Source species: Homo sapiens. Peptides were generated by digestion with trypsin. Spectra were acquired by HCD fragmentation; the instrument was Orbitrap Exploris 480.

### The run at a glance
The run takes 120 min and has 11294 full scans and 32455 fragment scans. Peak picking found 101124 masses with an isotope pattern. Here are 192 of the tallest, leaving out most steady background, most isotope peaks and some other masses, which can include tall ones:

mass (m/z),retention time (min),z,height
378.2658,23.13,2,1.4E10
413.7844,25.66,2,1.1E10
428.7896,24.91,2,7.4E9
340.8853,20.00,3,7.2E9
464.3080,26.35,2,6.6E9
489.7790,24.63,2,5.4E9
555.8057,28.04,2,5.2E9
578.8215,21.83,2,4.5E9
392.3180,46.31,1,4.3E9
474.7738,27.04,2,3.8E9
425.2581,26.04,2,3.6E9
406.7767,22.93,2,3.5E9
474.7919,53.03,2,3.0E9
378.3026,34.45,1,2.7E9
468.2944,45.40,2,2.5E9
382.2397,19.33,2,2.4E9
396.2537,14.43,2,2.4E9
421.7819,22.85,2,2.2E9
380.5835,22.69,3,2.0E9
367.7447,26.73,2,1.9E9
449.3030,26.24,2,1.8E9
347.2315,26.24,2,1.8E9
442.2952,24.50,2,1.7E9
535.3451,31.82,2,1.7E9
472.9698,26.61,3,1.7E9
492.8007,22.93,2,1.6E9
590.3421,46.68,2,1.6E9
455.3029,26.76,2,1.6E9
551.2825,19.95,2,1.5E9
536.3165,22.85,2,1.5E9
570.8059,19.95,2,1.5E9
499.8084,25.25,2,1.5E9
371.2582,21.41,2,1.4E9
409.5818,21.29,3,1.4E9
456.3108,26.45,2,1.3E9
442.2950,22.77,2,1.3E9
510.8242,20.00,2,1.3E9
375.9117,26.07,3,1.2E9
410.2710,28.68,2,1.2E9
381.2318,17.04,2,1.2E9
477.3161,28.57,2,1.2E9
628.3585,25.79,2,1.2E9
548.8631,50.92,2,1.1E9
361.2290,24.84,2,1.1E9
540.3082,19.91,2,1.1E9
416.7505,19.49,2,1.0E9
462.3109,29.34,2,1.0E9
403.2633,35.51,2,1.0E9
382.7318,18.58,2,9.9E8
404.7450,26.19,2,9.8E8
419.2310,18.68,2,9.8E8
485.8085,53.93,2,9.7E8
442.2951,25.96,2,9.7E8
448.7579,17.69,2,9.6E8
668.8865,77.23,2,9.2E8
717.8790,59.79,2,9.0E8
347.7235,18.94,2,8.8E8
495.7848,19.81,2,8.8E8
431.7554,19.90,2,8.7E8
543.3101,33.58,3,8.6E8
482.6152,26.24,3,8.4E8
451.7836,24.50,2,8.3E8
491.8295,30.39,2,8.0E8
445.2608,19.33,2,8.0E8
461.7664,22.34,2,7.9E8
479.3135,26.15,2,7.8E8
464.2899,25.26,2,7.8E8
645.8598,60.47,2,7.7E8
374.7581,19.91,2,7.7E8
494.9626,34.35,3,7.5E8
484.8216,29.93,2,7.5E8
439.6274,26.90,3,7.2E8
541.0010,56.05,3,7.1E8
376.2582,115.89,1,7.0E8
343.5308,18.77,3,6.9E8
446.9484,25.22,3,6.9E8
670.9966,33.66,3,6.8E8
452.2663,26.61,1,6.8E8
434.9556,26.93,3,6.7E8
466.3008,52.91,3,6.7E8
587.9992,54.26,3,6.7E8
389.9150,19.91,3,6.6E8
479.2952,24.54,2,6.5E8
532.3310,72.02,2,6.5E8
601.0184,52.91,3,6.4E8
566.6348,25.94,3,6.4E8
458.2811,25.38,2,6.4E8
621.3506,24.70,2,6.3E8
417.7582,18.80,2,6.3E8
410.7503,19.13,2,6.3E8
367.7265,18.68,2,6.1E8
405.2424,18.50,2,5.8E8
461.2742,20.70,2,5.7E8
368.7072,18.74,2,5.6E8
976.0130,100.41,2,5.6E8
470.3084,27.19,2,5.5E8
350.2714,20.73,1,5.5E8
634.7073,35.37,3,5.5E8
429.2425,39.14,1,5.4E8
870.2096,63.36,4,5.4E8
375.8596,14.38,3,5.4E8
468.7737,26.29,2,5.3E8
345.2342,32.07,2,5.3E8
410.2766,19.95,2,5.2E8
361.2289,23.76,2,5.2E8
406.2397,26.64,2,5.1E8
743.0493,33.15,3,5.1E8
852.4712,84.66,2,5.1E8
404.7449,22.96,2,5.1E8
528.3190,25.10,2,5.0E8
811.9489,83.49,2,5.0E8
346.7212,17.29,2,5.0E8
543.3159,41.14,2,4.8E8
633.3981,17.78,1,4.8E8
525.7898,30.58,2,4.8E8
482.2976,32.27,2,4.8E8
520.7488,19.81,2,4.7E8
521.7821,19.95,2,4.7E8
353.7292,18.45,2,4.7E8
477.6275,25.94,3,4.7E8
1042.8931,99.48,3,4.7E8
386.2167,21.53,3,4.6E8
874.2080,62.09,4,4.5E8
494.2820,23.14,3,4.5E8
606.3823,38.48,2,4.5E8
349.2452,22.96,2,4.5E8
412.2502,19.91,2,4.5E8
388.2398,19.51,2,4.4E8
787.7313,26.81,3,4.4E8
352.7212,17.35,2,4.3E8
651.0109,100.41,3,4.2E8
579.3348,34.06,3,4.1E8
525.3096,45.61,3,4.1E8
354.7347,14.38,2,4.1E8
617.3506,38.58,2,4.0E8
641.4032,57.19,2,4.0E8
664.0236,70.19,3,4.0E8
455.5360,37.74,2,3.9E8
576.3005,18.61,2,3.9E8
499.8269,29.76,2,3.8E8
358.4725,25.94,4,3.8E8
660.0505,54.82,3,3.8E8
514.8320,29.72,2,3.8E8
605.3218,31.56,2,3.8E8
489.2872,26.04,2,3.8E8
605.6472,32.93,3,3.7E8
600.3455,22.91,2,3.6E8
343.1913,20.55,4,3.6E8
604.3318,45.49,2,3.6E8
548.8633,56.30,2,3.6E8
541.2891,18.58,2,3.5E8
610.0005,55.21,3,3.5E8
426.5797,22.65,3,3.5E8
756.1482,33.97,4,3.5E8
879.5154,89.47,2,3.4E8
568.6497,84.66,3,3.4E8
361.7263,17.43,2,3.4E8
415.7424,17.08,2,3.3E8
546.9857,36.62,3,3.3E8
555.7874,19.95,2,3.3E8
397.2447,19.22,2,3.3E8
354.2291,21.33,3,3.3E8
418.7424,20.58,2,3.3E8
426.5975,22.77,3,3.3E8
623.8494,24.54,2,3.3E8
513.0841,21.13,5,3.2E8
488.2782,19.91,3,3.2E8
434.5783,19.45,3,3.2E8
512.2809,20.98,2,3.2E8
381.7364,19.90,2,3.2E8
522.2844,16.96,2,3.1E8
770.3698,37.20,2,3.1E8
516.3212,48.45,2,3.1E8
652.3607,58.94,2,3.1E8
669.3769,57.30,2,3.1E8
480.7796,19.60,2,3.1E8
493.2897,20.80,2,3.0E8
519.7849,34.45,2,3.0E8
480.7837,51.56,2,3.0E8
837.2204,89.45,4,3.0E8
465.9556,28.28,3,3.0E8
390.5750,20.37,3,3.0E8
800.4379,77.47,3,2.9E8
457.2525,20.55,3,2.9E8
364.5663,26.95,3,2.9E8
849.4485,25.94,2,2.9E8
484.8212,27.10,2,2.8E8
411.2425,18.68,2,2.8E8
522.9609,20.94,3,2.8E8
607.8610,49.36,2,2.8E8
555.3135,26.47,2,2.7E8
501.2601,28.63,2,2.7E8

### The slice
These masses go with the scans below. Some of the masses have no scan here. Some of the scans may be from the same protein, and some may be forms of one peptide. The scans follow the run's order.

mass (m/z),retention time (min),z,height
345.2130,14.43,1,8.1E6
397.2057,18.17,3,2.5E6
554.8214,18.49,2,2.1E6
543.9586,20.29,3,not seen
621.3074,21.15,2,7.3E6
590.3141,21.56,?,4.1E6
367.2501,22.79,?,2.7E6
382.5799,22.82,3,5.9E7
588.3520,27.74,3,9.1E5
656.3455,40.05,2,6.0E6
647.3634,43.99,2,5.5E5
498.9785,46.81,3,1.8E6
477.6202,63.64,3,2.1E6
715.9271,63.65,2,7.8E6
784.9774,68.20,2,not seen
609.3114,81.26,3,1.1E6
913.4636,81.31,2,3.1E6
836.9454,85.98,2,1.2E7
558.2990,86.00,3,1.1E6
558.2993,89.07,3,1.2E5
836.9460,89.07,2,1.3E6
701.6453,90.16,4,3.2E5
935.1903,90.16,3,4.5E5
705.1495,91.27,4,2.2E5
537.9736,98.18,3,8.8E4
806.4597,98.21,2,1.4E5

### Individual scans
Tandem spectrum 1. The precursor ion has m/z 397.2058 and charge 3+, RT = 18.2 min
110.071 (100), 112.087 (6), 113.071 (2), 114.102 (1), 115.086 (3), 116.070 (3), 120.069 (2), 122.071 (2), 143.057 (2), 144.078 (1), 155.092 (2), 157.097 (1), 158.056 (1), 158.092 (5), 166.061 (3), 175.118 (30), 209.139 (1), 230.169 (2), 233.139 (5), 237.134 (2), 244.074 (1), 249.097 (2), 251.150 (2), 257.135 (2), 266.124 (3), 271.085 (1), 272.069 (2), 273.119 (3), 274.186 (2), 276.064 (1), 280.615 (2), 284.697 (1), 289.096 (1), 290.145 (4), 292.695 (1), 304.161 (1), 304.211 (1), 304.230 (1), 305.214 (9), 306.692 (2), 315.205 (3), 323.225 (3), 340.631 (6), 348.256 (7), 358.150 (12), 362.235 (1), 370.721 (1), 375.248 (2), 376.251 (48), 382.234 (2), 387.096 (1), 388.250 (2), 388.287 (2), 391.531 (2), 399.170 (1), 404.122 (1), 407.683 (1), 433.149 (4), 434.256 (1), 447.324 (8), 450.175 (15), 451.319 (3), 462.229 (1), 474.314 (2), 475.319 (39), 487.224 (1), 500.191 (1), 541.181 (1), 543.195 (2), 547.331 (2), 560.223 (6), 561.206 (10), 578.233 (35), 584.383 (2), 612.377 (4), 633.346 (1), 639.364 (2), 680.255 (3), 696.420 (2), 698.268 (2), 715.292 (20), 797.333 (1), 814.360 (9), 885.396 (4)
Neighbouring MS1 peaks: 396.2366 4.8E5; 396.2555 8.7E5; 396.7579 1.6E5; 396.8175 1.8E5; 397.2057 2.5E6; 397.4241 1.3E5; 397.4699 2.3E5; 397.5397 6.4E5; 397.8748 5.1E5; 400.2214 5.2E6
Top hit: [TMTpro]-AVHQC[Carbamidomethyl]DR
Conf.: 0.99
Close rivals: nothing close
From: Cytosolic Fe-S cluster assembly factor NUBP2 (NUBP2, Q9Y5Y2)
Ions assigned: 110.07 [immonium H] | 376.25 [b1] | 475.32 [b2] | 578.23 [y4] | 175.12 [y1] | 715.29 [y5] | 450.18 [y3] | 358.15 [y5++] | 561.21 [y4-NH3] | 305.21 [intact tag] | 814.36 [y6] | 447.32 [a2] | 348.26 [a1] | 560.22 [y4-H2O] | 112.09 [immonium R-NH3] | 158.09 [y1-NH3] | 290.15 [y2] | 433.15 [y3-NH3] | 612.38 [b3] | 273.12 [y2-NH3] | 266.12 [int(HQ)] | 306.69 [b3++] | 584.38 [a3] | 237.13 [int(VH)] | 698.27 [y5-NH3] | 280.62 [y4-H2O++] | 391.53 [parent-NH3+++] | 541.18 [int(HQC[Carbamidomethyl]D)] | 370.72 [b4++] | 209.14 [int(VH-CO)] | 399.17 [y6-NH3++] | 797.33 [y6-NH3] | 407.68 [y6++] | 404.12 [int(QC[Carbamidomethyl]D)] | 276.06 [int(C[Carbamidomethyl]D)] | 289.10 [int(QC[Carbamidomethyl])]

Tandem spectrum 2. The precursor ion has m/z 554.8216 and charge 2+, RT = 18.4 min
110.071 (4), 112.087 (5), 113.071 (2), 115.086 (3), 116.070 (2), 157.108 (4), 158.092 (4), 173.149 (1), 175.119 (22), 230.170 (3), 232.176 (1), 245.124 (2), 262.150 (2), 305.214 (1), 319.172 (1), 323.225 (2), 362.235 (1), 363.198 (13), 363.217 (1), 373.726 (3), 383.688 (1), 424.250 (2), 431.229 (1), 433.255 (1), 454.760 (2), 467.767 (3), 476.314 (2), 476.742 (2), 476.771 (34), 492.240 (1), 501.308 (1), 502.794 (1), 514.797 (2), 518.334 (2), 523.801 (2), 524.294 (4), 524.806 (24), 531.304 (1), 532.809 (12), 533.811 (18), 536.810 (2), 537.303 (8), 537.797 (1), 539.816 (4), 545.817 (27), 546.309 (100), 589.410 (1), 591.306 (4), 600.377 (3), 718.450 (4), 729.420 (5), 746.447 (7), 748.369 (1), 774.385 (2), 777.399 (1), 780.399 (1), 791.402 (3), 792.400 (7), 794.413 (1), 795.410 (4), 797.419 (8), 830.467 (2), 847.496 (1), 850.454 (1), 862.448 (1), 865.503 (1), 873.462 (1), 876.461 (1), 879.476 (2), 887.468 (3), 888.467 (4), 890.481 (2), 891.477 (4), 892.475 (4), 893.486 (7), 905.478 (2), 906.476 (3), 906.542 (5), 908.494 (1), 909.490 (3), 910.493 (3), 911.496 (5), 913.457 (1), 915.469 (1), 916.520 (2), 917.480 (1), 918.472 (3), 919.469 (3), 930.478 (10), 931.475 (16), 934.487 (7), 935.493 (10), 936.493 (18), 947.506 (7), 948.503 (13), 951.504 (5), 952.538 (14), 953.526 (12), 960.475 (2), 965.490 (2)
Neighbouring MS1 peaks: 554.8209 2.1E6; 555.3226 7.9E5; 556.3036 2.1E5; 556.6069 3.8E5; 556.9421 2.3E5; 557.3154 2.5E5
Top hit: [TMTpro]-GRVETSR
Conf.: 0.98
Close rivals: nothing close
From: Matrin-3 (MATR3, P43243)
Ions assigned: 546.31 [parent-NH3++] | 545.82 [parent-H2O++] | 175.12 [y1] | 363.20 [y3] | 746.45 [b4] | 112.09 [immonium R-NH3] | 729.42 [b4-NH3] | 718.45 [a4] | 591.31 [y5] | 157.11 [y1-H2O] | 158.09 [y1-NH3] | 600.38 [b3-NH3] | 467.77 [b6++] | 373.73 [b4++] | 518.33 [b2] | 262.15 [y2] | 830.47 [b5-NH3] | 916.52 [b6-H2O] | 245.12 [y2-NH3] | 424.25 [b5++] | 492.24 [y4] | 305.21 [intact tag] | 501.31 [b2-NH3] | 362.24 [b1] | 847.50 [b5] | 589.41 [a3]

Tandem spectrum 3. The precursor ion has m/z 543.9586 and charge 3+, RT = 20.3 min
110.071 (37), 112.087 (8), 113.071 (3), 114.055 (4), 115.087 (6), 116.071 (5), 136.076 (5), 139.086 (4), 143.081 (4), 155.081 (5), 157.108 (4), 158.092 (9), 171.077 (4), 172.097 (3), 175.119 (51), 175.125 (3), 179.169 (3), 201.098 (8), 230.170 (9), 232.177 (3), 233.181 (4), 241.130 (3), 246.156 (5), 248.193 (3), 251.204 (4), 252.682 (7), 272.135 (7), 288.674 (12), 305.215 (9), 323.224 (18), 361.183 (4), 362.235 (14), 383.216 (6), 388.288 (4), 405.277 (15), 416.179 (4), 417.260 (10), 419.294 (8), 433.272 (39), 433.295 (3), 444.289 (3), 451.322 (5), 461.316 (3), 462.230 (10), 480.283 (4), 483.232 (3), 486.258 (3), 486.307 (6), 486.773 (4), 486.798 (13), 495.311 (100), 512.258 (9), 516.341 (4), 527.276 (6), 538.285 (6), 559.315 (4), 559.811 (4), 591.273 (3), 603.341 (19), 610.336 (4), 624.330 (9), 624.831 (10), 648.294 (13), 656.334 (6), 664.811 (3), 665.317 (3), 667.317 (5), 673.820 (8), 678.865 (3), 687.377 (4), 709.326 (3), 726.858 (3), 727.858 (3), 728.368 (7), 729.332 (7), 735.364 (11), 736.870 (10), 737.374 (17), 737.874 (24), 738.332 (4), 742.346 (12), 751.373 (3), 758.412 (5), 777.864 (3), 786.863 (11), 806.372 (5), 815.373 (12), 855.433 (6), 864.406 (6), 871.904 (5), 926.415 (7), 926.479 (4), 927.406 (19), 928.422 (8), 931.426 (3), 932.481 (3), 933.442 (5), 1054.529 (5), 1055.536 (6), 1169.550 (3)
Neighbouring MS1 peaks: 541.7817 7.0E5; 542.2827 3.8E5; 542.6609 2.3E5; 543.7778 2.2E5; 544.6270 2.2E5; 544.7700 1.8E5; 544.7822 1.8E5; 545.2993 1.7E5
Top hit: [TMTpro]-RDQALTEEHAR
Conf.: 0.99
Close rivals: nothing close
From: Alpha-actinin-1 (ACTN1, P12814)
Ions assigned: 175.12 [y1] | 110.07 [immonium H] | 742.35 [y6] | 288.67 [b2++] | 624.83 [b8++ isotope] | 158.09 [y1-NH3] | 624.33 [b8++] | 512.26 [y4] | 305.22 [intact tag] | 112.09 [immonium R-NH3] | 728.37 [b10++] | 538.29 [parent-NH3+++] | 1055.54 [y9 isotope] | 855.43 [y7] | 383.22 [y3] | 1054.53 [y9] | 246.16 [y2] | 758.41 [b4-NH3] | 559.81 [b7++] | 157.11 [y1-H2O] | 687.38 [b3-NH3] | 486.77 [b6-NH3++] | 926.48 [y8] | 559.32 [b2-NH3] | 461.32 [b1] | 1169.55 [y10]

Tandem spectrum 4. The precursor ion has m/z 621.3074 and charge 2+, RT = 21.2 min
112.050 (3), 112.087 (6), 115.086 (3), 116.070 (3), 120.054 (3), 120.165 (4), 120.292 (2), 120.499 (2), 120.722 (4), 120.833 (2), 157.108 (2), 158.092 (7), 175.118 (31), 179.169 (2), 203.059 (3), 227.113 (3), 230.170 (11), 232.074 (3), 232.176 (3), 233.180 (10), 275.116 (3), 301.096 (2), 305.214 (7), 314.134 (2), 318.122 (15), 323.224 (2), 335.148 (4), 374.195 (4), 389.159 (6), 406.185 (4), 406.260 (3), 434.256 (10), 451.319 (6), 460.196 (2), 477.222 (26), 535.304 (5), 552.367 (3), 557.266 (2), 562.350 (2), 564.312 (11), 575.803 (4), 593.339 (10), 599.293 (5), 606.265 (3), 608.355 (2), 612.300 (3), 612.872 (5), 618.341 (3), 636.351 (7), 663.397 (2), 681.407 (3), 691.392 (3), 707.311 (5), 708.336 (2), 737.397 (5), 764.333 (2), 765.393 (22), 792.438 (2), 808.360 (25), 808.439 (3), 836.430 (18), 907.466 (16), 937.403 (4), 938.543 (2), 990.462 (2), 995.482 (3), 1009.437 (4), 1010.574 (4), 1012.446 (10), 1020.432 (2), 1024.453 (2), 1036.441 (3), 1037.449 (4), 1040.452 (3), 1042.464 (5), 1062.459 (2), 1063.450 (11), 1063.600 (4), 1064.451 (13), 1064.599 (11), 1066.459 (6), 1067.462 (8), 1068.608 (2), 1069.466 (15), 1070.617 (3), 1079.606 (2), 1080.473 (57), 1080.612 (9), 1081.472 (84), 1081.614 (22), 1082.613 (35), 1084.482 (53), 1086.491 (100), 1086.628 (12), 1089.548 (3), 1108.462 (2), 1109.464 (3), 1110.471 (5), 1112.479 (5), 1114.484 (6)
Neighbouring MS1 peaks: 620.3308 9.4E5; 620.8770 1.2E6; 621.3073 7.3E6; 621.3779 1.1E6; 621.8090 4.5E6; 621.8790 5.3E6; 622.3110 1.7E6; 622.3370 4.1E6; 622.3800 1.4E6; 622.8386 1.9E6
Top hit: [TMTpro]-ETTEAAC[Carbamidomethyl]R
Conf.: 0.99
Close rivals: nothing close
From: Glutathione S-transferase kappa 1 (GSTK1, Q9Y2Q3)
Ions assigned: 175.12 [y1] | 477.22 [y4] | 808.36 [y7] | 765.39 [b4] | 836.43 [b5] | 907.47 [b6] | 318.12 [y2-NH3] | 434.26 [b1] | 158.09 [y1-NH3] | 305.21 [intact tag] | 636.35 [b3] | 389.16 [y3-NH3] | 112.09 [immonium R-NH3] | 535.30 [b2] | 737.40 [a4] | 707.31 [y6] | 335.15 [y2] | 406.19 [y3] | 606.27 [y5] | 808.44 [a5] | 618.34 [b3-H2O] | 406.26 [a1] | 612.30 [parent-H2O++] | 460.20 [y4-NH3] | 157.11 [y1-H2O] | 608.36 [a3]

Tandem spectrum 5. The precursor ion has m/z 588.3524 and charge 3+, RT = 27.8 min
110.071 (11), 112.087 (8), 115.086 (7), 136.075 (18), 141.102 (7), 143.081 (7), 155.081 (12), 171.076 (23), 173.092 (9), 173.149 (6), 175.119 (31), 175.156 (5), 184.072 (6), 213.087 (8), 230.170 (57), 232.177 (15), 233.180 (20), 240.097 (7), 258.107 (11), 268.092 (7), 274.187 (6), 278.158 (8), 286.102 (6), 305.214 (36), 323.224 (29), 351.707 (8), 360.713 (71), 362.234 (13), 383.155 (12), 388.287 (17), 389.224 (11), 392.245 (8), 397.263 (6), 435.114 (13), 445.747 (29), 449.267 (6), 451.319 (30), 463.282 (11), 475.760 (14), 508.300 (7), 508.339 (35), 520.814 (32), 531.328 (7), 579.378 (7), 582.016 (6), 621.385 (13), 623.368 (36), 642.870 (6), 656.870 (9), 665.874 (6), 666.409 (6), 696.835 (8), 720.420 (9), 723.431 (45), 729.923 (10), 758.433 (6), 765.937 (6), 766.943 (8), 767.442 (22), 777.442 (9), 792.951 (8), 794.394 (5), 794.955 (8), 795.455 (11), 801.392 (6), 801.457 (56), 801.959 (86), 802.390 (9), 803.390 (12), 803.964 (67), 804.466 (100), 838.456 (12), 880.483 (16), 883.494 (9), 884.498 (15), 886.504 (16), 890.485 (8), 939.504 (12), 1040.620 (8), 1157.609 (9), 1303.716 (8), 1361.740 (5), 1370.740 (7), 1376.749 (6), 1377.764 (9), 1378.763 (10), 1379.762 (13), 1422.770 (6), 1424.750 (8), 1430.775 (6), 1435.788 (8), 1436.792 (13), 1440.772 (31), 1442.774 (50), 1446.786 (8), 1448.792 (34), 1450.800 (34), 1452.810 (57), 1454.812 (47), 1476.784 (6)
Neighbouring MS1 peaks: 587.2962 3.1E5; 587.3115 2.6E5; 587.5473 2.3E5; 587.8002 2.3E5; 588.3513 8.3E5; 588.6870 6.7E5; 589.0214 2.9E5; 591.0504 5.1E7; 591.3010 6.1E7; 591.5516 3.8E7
Top hit: [TMTpro]-SK[TMTpro]TDGSQK[TMTpro]
Conf.: 0.90
Close rivals: nothing close
From: Matrin-3 (MATR3, P43243)
Ions assigned: 723.43 [y4] | 305.21 [intact tag] | 520.81 [b4++] | 451.32 [y1] | 939.50 [y6] | 838.46 [y5] | 656.87 [b7++] | 1040.62 [b4] | 392.25 [b1] | 579.38 [y2] | 666.41 [y3]

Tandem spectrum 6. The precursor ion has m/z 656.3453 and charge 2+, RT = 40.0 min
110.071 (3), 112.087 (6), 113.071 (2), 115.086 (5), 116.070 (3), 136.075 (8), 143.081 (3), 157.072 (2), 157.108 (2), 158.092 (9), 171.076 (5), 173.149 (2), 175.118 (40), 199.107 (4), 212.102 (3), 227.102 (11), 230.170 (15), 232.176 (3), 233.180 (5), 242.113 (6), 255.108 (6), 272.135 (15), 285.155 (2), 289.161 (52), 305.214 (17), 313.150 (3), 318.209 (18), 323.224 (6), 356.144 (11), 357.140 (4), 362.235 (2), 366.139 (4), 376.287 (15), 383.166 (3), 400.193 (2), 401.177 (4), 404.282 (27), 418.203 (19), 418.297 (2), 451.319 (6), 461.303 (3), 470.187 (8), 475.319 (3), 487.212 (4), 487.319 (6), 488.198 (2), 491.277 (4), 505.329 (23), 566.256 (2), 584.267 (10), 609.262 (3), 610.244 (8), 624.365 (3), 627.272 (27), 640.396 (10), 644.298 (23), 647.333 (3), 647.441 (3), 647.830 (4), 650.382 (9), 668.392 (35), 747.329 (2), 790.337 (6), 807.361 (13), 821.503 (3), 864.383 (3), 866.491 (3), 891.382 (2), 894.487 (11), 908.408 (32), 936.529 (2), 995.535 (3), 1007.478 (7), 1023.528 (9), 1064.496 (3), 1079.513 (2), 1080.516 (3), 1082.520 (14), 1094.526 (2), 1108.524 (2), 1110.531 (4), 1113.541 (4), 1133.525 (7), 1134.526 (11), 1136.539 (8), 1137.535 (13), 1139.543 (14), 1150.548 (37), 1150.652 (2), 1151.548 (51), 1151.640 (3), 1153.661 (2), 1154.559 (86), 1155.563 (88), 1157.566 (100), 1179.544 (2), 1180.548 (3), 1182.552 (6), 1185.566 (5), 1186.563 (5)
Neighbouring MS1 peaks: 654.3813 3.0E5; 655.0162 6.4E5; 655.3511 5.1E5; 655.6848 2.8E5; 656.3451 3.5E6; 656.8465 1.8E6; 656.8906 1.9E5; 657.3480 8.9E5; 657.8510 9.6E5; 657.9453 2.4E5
Top hit: [TMTpro]-VTYPEENR
Conf.: 0.99
Close rivals: nothing close
From: Urea transporter 1 (SLC14A1, Q13336)
Ions assigned: 289.16 [y2] | 175.12 [y1] | 668.39 [b3] | 908.41 [y7] | 627.27 [y5-NH3] | 404.28 [b1] | 505.33 [b2] | 644.30 [y5] | 418.20 [y3] | 305.21 [intact tag] | 272.14 [y2-NH3] | 376.29 [a1] | 807.36 [y6] | 356.14 [int(PEE)] | 894.49 [b5] | 640.40 [a3] | 1023.53 [b6] | 158.09 [y1-NH3] | 650.38 [b3-H2O] | 470.19 [int(PEEN)] | 136.08 [immonium Y] | 112.09 [immonium R-NH3] | 487.32 [b2-H2O] | 790.34 [y6-NH3] | 647.83 [parent-NH3++] | 401.18 [y3-NH3] | 995.54 [a6] | 866.49 [a5] | 891.38 [y7-NH3] | 157.11 [y1-H2O] | 400.19 [y3-H2O]

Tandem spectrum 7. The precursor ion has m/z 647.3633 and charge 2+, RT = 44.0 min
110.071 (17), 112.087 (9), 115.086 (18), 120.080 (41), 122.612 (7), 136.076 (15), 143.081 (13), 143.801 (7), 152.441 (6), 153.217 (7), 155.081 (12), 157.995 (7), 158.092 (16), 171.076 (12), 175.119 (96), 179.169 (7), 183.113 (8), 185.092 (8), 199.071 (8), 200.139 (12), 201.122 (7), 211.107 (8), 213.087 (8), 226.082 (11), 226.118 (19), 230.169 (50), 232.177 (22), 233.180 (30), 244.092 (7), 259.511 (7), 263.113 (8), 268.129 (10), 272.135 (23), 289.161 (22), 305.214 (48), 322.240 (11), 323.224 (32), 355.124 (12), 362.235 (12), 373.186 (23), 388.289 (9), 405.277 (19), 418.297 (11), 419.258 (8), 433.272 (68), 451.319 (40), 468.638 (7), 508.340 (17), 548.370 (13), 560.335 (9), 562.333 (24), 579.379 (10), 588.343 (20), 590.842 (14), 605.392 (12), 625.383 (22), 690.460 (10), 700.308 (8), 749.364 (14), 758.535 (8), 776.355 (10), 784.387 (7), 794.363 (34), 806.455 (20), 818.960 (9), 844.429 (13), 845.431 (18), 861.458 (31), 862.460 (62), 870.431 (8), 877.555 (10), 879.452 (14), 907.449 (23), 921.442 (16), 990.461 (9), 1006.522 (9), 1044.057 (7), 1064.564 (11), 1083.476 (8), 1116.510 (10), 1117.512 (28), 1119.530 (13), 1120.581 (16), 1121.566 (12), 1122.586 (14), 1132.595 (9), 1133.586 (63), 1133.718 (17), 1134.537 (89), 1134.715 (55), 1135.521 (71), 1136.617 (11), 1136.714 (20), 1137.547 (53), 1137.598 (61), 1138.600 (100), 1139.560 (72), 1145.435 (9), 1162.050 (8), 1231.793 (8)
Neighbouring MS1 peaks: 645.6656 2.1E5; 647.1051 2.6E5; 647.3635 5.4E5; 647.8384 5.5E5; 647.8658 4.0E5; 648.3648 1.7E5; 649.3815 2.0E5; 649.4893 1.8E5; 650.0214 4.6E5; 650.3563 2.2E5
Top hit: unknown

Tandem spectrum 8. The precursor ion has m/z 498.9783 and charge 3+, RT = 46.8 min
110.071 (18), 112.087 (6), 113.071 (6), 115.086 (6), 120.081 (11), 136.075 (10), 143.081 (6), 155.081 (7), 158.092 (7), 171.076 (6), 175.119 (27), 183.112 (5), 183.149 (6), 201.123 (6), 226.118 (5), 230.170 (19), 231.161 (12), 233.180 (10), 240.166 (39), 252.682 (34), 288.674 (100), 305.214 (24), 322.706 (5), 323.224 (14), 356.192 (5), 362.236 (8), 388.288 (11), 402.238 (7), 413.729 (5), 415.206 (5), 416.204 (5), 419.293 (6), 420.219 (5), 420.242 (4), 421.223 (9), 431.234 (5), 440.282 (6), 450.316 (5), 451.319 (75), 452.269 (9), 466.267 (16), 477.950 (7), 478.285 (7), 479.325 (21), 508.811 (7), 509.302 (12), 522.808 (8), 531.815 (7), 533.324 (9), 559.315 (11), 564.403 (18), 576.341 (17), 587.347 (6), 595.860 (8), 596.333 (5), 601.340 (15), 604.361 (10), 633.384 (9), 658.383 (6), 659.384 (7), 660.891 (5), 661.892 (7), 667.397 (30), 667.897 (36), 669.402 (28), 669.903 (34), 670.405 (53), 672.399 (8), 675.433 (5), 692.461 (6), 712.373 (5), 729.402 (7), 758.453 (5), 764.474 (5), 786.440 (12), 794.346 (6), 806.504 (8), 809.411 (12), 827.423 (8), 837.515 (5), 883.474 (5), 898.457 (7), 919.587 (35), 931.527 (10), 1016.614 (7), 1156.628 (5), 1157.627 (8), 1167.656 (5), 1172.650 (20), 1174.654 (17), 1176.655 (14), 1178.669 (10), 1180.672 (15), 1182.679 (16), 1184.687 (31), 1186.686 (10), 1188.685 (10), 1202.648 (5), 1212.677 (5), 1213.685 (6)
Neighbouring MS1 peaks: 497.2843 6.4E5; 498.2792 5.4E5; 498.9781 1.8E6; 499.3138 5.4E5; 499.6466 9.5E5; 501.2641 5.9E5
Top hit: [TMTpro]-RN[Deamidated]INQIK[TMTpro]
Conf.: 0.99
Close rivals: nothing close
From: Carboxypeptidase B2 (CPB2, Q96IY4)
Ions assigned: 288.67 [b2++] | 451.32 [y1] | 919.59 [y5] | 305.21 [intact tag] | 564.40 [y2] | 576.34 [b2] | 466.27 [b5++] | 231.16 [b1++] | 786.44 [b4-NH3] | 509.30 [y6-NH3++] | 559.32 [b2-NH3] | 931.53 [b5] | 806.50 [y4] | 672.40 [b3-NH3] | 522.81 [b6++] | 402.24 [b4++] | 692.46 [y3] | 112.09 [immonium R-NH3] | 356.19 [int(INQ)] | 675.43 [y3-NH3]

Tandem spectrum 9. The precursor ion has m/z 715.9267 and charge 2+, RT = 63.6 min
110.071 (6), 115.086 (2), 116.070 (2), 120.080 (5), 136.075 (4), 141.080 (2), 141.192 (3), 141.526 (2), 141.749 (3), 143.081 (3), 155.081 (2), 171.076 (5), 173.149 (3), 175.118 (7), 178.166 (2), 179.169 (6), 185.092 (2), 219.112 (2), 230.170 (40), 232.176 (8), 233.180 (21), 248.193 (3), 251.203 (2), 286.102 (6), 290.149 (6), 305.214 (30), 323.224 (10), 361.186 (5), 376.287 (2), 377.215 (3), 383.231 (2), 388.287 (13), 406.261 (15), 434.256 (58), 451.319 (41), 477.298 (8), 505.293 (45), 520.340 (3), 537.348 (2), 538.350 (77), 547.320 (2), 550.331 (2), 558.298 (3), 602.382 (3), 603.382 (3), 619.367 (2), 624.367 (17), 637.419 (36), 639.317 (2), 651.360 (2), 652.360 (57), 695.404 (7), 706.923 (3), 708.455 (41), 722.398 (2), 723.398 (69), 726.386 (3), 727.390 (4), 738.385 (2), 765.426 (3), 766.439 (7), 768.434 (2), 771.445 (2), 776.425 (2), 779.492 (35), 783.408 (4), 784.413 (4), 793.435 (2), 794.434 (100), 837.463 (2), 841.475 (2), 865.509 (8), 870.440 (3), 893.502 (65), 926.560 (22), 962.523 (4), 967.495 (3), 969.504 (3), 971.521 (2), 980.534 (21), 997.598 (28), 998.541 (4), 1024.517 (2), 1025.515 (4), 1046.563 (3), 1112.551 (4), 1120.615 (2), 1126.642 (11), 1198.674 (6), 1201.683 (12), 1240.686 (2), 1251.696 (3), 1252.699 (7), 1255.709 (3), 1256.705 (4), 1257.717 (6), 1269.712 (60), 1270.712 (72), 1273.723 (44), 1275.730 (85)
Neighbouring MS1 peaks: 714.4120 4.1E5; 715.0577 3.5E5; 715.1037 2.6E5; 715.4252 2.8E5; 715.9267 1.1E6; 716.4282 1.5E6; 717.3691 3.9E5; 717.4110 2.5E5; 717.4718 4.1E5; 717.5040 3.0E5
Top hit: [TMTpro]-EAFAAVSK[TMTpro]
Conf.: 0.99
Close rivals: nothing close
From: Carboxypeptidase B2 (CPB2, Q96IY4)
Ions assigned: 794.43 [b5] | 538.35 [y2] | 723.40 [b4] | 893.50 [b6] | 434.26 [b1] | 652.36 [b3] | 505.29 [b2] | 708.46 [y4] | 451.32 [y1] | 637.42 [y3] | 779.49 [y5] | 305.21 [intact tag] | 997.60 [y7] | 926.56 [y6] | 980.53 [b7] | 624.37 [a3] | 406.26 [a1] | 865.51 [a6] | 477.30 [a2] | 766.44 [a5] | 695.40 [a4] | 290.15 [int(AFA)] | 120.08 [immonium F] | 361.19 [int(AFAA)] | 962.52 [b7-H2O] | 520.34 [y2-H2O] | 143.08 [int(AA)] | 706.92 [parent-H2O++] | 219.11 [int(AF)] | 115.09 [int(AA-CO)] | 776.43 [b5-H2O]

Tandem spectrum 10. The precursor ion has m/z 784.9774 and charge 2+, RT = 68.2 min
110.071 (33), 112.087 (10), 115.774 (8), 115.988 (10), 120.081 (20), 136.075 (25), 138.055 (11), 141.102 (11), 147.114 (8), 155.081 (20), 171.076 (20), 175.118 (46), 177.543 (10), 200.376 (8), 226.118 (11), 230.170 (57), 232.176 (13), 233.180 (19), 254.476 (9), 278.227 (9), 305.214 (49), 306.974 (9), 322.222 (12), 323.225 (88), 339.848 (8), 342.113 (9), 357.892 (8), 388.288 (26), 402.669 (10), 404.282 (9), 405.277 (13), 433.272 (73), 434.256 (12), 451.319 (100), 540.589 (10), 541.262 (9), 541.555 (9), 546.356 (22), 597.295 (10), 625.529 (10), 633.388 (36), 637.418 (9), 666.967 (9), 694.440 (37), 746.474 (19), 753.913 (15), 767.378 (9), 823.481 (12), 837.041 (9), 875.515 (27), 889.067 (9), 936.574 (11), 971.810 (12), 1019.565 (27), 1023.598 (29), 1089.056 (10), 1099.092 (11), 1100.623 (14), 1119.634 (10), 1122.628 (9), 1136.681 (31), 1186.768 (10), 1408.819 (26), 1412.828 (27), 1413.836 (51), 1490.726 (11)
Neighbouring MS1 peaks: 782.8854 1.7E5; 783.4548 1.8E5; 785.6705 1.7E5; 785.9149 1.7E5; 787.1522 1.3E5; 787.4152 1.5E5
Top hit: [TMTpro]-QISLEGSVK[TMTpro]
Conf.: 0.99
Close rivals: nothing close
From: Caveolae-associated protein 2 (CAVIN2, O95810)
Ions assigned: 451.32 [y1] | 433.27 [b1] | 305.21 [intact tag] | 694.44 [y4] | 633.39 [b3] | 1136.68 [y8] | 1023.60 [y7] | 1019.57 [b7] | 875.52 [b5] | 546.36 [b2] | 746.47 [b4] | 1100.62 [b8-H2O] | 405.28 [a1] | 823.48 [y5] | 936.57 [y6] | 637.42 [y3]

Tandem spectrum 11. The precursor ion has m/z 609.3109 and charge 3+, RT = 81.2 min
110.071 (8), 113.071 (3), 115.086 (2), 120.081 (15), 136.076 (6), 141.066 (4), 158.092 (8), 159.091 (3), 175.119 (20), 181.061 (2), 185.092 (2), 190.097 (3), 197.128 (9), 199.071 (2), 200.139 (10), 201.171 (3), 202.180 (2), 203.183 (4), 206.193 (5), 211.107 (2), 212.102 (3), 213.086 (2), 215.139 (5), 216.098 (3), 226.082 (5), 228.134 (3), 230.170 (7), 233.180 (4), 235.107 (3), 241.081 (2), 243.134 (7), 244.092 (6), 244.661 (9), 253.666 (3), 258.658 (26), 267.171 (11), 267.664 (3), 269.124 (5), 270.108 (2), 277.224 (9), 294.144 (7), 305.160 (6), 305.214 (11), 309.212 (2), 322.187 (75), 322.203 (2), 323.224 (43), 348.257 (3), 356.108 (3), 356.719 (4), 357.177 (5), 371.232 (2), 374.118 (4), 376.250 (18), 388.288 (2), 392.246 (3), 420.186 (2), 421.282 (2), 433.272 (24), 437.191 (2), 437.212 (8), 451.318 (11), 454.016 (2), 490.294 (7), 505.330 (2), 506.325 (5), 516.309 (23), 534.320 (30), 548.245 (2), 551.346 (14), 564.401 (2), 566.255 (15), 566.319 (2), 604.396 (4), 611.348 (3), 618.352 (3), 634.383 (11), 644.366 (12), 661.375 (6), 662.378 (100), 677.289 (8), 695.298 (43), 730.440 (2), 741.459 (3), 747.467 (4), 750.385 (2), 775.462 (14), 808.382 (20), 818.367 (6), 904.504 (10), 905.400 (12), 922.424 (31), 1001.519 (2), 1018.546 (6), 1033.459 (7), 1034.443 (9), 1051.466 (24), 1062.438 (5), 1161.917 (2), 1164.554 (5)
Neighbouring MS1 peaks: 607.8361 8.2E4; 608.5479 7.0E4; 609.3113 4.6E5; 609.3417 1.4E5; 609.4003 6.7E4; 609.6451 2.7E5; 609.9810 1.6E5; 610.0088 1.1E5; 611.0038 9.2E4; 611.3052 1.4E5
Top hit: [TMTpro]-AGTQIENIEEDFR
Conf.: 0.99
Close rivals: nothing close
From: Alpha-actinin-1 (ACTN1, P12814) (or a close relative)
Ions assigned: 662.38 [b4] | 322.19 [y2] | 695.30 [y5] | 922.42 [y7] | 534.32 [b3] | 433.27 [b2] | 1051.47 [y8] | 516.31 [b3-H2O] | 808.38 [y6] | 175.12 [y1] | 376.25 [b1] | 120.08 [immonium F] | 566.26 [y4] | 775.46 [b5] | 644.37 [b4-H2O] | 905.40 [y7-NH3] | 634.38 [a4] | 305.21 [intact tag] | 200.14 [int(NI-CO)] | 904.50 [b6] | 1034.44 [y8-NH3] | 158.09 [y1-NH3] | 677.29 [y5-H2O] | 437.21 [y3] | 1033.46 [y8-H2O] | 243.13 [int(IE)] | 305.16 [y2-NH3] | 244.09 [int(EN)] | 1018.55 [b7] | 506.33 [a3] | 215.14 [int(IE-CO)] | 1164.55 [y9] | 357.18 [int(IEN)] | 226.08 [int(EN-H2O)] | 747.47 [a5] | 374.12 [int(EED)] | 356.11 [int(EED-H2O)] | 228.13 [int(NI)] | 348.26 [a1] | 216.10 [int(EN-CO)] | 548.25 [y4-H2O] | 1001.52 [b7-NH3] | 420.19 [y3-NH3]

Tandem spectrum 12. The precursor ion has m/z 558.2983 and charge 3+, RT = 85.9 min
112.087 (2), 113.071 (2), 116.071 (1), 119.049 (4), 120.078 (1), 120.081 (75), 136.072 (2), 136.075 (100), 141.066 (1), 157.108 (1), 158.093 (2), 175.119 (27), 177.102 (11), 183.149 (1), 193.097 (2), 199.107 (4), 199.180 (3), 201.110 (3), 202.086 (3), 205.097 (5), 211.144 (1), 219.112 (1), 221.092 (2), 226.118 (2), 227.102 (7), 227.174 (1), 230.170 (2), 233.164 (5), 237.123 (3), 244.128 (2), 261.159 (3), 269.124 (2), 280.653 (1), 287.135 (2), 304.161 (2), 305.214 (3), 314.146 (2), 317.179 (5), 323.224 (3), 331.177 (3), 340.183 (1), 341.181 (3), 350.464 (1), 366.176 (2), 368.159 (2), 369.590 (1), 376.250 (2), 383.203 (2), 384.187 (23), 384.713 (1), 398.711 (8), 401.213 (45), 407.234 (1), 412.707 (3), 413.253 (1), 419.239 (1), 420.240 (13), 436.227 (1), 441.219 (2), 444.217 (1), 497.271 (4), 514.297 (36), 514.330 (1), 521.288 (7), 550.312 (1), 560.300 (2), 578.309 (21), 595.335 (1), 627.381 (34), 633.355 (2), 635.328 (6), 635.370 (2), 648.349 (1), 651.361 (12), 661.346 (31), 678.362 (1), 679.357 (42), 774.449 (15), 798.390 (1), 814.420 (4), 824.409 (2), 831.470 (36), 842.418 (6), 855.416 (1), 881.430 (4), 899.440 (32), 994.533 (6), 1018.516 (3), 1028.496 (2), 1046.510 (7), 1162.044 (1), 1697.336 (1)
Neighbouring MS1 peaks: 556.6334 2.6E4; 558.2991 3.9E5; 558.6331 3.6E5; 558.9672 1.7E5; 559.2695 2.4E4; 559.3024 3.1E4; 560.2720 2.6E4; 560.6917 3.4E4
Top hit: [TMTpro]-DTGTYGFLLPER
Conf.: 0.99
Close rivals: nothing close
From: Carboxypeptidase B2 (CPB2, Q96IY4)
Ions assigned: 136.08 [immonium Y] | 120.08 [immonium F] | 401.21 [y3] | 679.36 [b4] | 831.47 [y7] | 514.30 [y4] | 627.38 [y5] | 899.44 [b6] | 661.35 [b4-H2O] | 175.12 [y1] | 384.19 [y3-NH3] | 578.31 [b3] | 774.45 [y6] | 420.24 [b1] | 651.36 [a4] | 177.10 [int(GF-CO)] | 1046.51 [b7] | 521.29 [b2] | 227.10 [int(PE)] | 842.42 [b5] | 994.53 [y8] | 233.16 [int(FL-CO)] | 205.10 [int(GF)] | 199.11 [int(PE-CO)] | 814.42 [a5] | 881.43 [b6-H2O] | 497.27 [y4-NH3] | 199.18 [int(LL-CO)] | 305.21 [intact tag] | 201.11 [y3++] | 1018.52 [a7] | 261.16 [int(FL)] | 221.09 [int(YG)] | 368.16 [int(YGF)] | 383.20 [y3-H2O] | 824.41 [b5-H2O] | 1028.50 [b7-H2O] | 304.16 [y2] | 560.30 [b3-H2O] | 193.10 [int(YG-CO)] | 287.14 [y2-NH3] | 112.09 [immonium R-NH3] | 158.09 [y1-NH3] | 340.18 [int(LPE)] | 550.31 [a3] | 183.15 [int(LP-CO)] | 211.14 [int(LP)] | 157.11 [y1-H2O] | 407.23 [y7-H2O++] | 227.17 [int(LL)]

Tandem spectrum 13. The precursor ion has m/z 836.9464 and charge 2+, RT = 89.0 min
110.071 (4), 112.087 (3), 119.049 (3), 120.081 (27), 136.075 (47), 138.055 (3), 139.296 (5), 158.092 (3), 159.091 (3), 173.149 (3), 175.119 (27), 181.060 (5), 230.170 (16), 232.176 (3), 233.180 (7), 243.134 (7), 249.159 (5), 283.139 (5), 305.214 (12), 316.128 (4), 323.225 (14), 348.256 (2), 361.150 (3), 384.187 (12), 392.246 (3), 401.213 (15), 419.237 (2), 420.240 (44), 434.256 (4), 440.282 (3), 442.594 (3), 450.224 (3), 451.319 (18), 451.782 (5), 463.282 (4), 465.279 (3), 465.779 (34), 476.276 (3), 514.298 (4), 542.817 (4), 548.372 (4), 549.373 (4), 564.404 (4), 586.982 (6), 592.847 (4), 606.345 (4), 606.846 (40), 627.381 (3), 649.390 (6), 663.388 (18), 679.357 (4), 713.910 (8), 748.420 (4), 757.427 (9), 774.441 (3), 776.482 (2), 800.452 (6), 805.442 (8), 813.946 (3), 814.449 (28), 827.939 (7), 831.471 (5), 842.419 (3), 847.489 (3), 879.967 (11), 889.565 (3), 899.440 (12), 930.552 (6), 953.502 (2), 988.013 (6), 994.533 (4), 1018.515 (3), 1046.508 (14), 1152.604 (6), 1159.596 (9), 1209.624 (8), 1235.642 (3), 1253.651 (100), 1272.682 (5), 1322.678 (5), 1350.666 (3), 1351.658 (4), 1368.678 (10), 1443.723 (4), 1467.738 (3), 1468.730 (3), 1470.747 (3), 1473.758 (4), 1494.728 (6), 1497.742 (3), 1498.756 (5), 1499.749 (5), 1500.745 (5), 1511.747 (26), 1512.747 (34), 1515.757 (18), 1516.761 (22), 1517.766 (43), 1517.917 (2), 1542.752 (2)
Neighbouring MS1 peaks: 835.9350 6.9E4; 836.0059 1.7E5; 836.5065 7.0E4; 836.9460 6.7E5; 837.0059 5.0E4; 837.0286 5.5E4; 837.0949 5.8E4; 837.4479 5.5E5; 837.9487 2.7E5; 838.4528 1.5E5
Same neutral mass as scan 12, at another charge, but 3 min later. Shared peaks include that scan's b6, b7, y1, y3, y4, y5, y7 and y8.
Top hit: [TMTpro]-DTGTYGFLLPER
Conf.: 0.99
Close rivals: nothing close
From: Carboxypeptidase B2 (CPB2, Q96IY4)
Ions assigned: 1253.65 [y11] | 136.08 [immonium Y] | 420.24 [b1] | 814.45 [y7-NH3] | 120.08 [immonium F] | 175.12 [y1] | 401.21 [y3] | 1046.51 [b7] | 384.19 [y3-NH3] | 305.21 [intact tag] | 899.44 [b6] | 1159.60 [b8] | 757.43 [y6-NH3] | 827.94 [parent-H2O++] | 1152.60 [y10] | 831.47 [y7] | 1272.68 [b9] | 514.30 [y4] | 994.53 [y8] | 679.36 [b4] | 627.38 [y5] | 392.25 [a1] | 158.09 [y1-NH3] | 1018.52 [a7] | 1235.64 [y11-H2O] | 842.42 [b5] | 112.09 [immonium R-NH3]

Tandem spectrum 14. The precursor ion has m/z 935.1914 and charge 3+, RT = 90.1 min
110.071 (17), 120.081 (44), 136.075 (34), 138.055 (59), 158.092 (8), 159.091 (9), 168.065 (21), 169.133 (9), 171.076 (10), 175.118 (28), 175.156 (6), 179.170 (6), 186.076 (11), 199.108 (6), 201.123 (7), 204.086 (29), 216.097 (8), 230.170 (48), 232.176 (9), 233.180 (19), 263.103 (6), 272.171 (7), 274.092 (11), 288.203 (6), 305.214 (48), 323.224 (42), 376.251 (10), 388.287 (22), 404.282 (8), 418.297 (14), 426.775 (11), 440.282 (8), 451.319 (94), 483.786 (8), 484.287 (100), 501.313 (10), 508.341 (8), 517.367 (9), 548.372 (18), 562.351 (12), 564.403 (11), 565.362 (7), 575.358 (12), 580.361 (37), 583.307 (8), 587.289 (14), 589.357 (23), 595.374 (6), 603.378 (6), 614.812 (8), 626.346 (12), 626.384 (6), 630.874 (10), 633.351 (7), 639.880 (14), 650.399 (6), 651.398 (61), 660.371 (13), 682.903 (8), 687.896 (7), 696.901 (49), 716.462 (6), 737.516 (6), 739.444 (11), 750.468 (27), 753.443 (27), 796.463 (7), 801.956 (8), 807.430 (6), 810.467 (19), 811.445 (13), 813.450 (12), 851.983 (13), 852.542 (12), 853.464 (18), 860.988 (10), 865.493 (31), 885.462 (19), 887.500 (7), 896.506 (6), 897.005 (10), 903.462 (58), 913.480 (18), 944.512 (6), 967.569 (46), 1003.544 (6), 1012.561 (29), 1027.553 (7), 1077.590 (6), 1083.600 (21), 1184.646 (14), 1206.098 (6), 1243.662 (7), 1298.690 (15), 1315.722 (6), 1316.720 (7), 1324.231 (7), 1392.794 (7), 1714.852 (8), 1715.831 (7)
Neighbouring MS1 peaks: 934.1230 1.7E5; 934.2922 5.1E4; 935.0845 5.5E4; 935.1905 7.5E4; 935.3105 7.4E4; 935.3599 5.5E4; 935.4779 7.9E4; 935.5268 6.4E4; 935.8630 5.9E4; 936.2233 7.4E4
Top hit: [TMTpro]-K[TMTpro]DDPLTNLNTAFDVAEK[TMTpro]
Conf.: 0.99
Close rivals: nothing close
From: Alpha-actinin-1 (ACTN1, P12814)
Ions assigned: 484.29 [b3++] | 451.32 [y1] | 651.40 [y3] | 696.90 [b7++] | 305.21 [intact tag] | 967.57 [b3] | 120.08 [immonium F] | 580.36 [y2] | 865.49 [y5] | 1012.56 [y6] | 753.44 [b8++] | 750.47 [y4] | 589.36 [b5++] | 1083.60 [y7] | 810.47 [b9++] | 1298.69 [y9] | 1184.65 [y8] | 639.88 [b6++] | 851.98 [b10-H2O++] | 852.54 [b2] | 562.35 [y2-H2O] | 426.78 [b2++] | 630.87 [b6-H2O++] | 897.01 [b11++ isotope] | 860.99 [b10++] | 801.96 [b9-NH3++] | 216.10 [int(TN)] | 1392.79 [b7] | 687.90 [b7-H2O++] | 1027.55 [b13++] | 887.50 [b11-H2O++] | 896.51 [b11++] | 737.52 [b1] | 263.10 [int(FD)]

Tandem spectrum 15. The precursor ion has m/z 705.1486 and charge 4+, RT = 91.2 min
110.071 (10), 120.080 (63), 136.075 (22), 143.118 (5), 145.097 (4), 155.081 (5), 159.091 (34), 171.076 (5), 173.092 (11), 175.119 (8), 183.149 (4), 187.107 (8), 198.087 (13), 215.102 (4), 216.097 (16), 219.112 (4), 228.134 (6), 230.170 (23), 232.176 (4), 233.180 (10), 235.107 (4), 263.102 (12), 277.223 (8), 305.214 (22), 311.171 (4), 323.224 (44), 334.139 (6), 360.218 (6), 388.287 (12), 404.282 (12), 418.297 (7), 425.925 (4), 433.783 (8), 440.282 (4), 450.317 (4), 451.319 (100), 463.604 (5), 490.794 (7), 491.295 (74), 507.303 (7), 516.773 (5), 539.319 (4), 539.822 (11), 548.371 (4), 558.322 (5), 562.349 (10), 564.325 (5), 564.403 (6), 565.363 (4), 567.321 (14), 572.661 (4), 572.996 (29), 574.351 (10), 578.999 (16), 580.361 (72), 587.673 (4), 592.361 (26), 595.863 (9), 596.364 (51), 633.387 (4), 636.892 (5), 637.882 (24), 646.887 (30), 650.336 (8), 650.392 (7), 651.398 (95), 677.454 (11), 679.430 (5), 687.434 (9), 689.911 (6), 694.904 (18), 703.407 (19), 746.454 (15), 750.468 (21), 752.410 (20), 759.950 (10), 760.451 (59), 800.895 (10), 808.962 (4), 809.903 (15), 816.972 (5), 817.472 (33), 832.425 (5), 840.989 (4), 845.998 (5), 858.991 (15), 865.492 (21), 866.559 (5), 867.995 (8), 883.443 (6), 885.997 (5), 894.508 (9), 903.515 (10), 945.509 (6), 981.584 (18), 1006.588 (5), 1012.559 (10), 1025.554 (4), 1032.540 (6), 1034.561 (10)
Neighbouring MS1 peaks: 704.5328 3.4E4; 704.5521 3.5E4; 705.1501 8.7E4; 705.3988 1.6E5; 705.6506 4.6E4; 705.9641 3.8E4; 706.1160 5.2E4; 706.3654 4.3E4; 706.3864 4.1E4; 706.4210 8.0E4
Top hit: no reliable match

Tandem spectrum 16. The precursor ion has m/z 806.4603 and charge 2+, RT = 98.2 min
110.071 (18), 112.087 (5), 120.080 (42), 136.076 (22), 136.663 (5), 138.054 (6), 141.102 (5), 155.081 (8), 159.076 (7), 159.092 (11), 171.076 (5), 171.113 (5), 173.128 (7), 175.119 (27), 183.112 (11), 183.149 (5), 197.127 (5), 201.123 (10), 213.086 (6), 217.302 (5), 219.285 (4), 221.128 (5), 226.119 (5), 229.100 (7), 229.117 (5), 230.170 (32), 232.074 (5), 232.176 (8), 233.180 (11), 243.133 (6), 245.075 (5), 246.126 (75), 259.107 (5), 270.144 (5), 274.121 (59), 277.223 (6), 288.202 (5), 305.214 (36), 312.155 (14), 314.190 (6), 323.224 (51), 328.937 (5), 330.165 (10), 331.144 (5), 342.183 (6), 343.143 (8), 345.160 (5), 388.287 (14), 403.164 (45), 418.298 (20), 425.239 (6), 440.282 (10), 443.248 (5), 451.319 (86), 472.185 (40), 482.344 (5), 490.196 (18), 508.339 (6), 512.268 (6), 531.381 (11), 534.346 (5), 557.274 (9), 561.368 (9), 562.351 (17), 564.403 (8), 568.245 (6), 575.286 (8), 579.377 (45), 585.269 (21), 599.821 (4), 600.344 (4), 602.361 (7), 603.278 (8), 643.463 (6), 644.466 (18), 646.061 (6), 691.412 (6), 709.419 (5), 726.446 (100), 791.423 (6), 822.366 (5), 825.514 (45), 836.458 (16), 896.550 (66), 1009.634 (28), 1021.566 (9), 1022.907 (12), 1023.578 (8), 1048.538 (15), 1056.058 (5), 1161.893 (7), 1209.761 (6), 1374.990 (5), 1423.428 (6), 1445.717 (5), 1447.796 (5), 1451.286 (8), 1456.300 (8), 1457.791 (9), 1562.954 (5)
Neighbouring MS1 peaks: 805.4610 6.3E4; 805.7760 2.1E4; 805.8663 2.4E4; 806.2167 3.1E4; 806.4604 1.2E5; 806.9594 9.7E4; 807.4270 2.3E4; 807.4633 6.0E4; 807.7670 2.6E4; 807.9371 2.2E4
Top hit: C[Carbamidomethyl]IESLIAVFQK[TMTpro]
Conf.: 0.99
Close rivals: nothing close
From: Protein S100-A11 (S100A11, P31949)
Ions assigned: 726.45 [y3] | 451.32 [y1] | 246.13 [a2] | 896.55 [y5] | 274.12 [b2] | 579.38 [y2] | 403.16 [b3] | 825.51 [y4] | 120.08 [immonium F] | 472.19 [b4-H2O] | 305.21 [intact tag] | 1009.63 [y6] | 585.27 [b5-H2O] | 490.20 [b4] | 562.35 [y2-NH3] | 312.16 [int(IES-H2O)] | 183.11 [int(SL-H2O)] | 330.17 [int(IES)] | 201.12 [int(SL)] | 561.37 [y2-H2O] | 575.29 [a5] | 603.28 [b5] | 173.13 [int(SL-CO)] | 243.13 [int(IE)] | 443.25 [int(IESL)] | 709.42 [y3-NH3] | 171.11 [int(AV)]

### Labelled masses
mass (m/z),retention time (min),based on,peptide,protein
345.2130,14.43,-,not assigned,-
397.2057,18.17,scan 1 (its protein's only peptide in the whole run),[TMTpro]-AVHQC[Carbamidomethyl]DR,NUBP2 (rests on one peptide)
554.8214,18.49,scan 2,[TMTpro]-GRVETSR,MATR3
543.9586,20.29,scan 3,[TMTpro]-RDQALTEEHAR,ACTN1
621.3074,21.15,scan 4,[TMTpro]-ETTEAAC[Carbamidomethyl]R,GSTK1
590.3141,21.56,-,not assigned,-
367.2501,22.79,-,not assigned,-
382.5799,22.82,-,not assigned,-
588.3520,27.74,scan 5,[TMTpro]-SK[TMTpro]TDGSQK[TMTpro],MATR3
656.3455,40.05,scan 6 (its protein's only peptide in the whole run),[TMTpro]-VTYPEENR,SLC14A1 (rests on one peptide)
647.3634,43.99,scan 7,not assigned,-
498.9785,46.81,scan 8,[TMTpro]-RN[Deamidated]INQIK[TMTpro],CPB2
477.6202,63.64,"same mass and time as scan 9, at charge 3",[TMTpro]-EAFAAVSK[TMTpro],CPB2
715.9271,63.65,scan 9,[TMTpro]-EAFAAVSK[TMTpro],CPB2
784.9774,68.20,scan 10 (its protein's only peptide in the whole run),[TMTpro]-QISLEGSVK[TMTpro],CAVIN2 (rests on one peptide)
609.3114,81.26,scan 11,[TMTpro]-AGTQIENIEEDFR,ACTN1 (or a close relative)
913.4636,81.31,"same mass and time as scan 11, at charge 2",[TMTpro]-AGTQIENIEEDFR,ACTN1 (or a close relative)
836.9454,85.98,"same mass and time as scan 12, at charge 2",[TMTpro]-DTGTYGFLLPER,CPB2
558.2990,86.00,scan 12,[TMTpro]-DTGTYGFLLPER,CPB2
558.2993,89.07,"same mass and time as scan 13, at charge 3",[TMTpro]-DTGTYGFLLPER,CPB2
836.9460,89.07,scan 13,[TMTpro]-DTGTYGFLLPER,CPB2
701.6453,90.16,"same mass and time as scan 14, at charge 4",[TMTpro]-K[TMTpro]DDPLTNLNTAFDVAEK[TMTpro],ACTN1
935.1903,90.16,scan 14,[TMTpro]-K[TMTpro]DDPLTNLNTAFDVAEK[TMTpro],ACTN1
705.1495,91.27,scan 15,not assigned,-
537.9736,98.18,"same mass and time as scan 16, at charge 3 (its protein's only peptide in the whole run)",C[Carbamidomethyl]IESLIAVFQK[TMTpro],S100A11 (rests on one peptide)
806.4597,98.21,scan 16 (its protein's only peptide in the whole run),C[Carbamidomethyl]IESLIAVFQK[TMTpro],S100A11 (rests on one peptide)

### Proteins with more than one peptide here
- Scans 2 and 5: 2 peptides of Matrin-3 (MATR3, P43243). These scans cover residues 392-398 and 610-617 of its 847 residues.
- Scans 3, 11 and 14: 3 peptides of Alpha-actinin-1 (ACTN1, P12814). These scans cover residues 48-60, 198-214 and 614-624 of its 892 residues. 1 of the peptides could also come from a close relative.
- Scans 8, 9, 12 and 13: 3 peptides of Carboxypeptidase B2 (CPB2, Q96IY4). These scans cover residues 298-304, 388-399 and 407-414 of its 423 residues.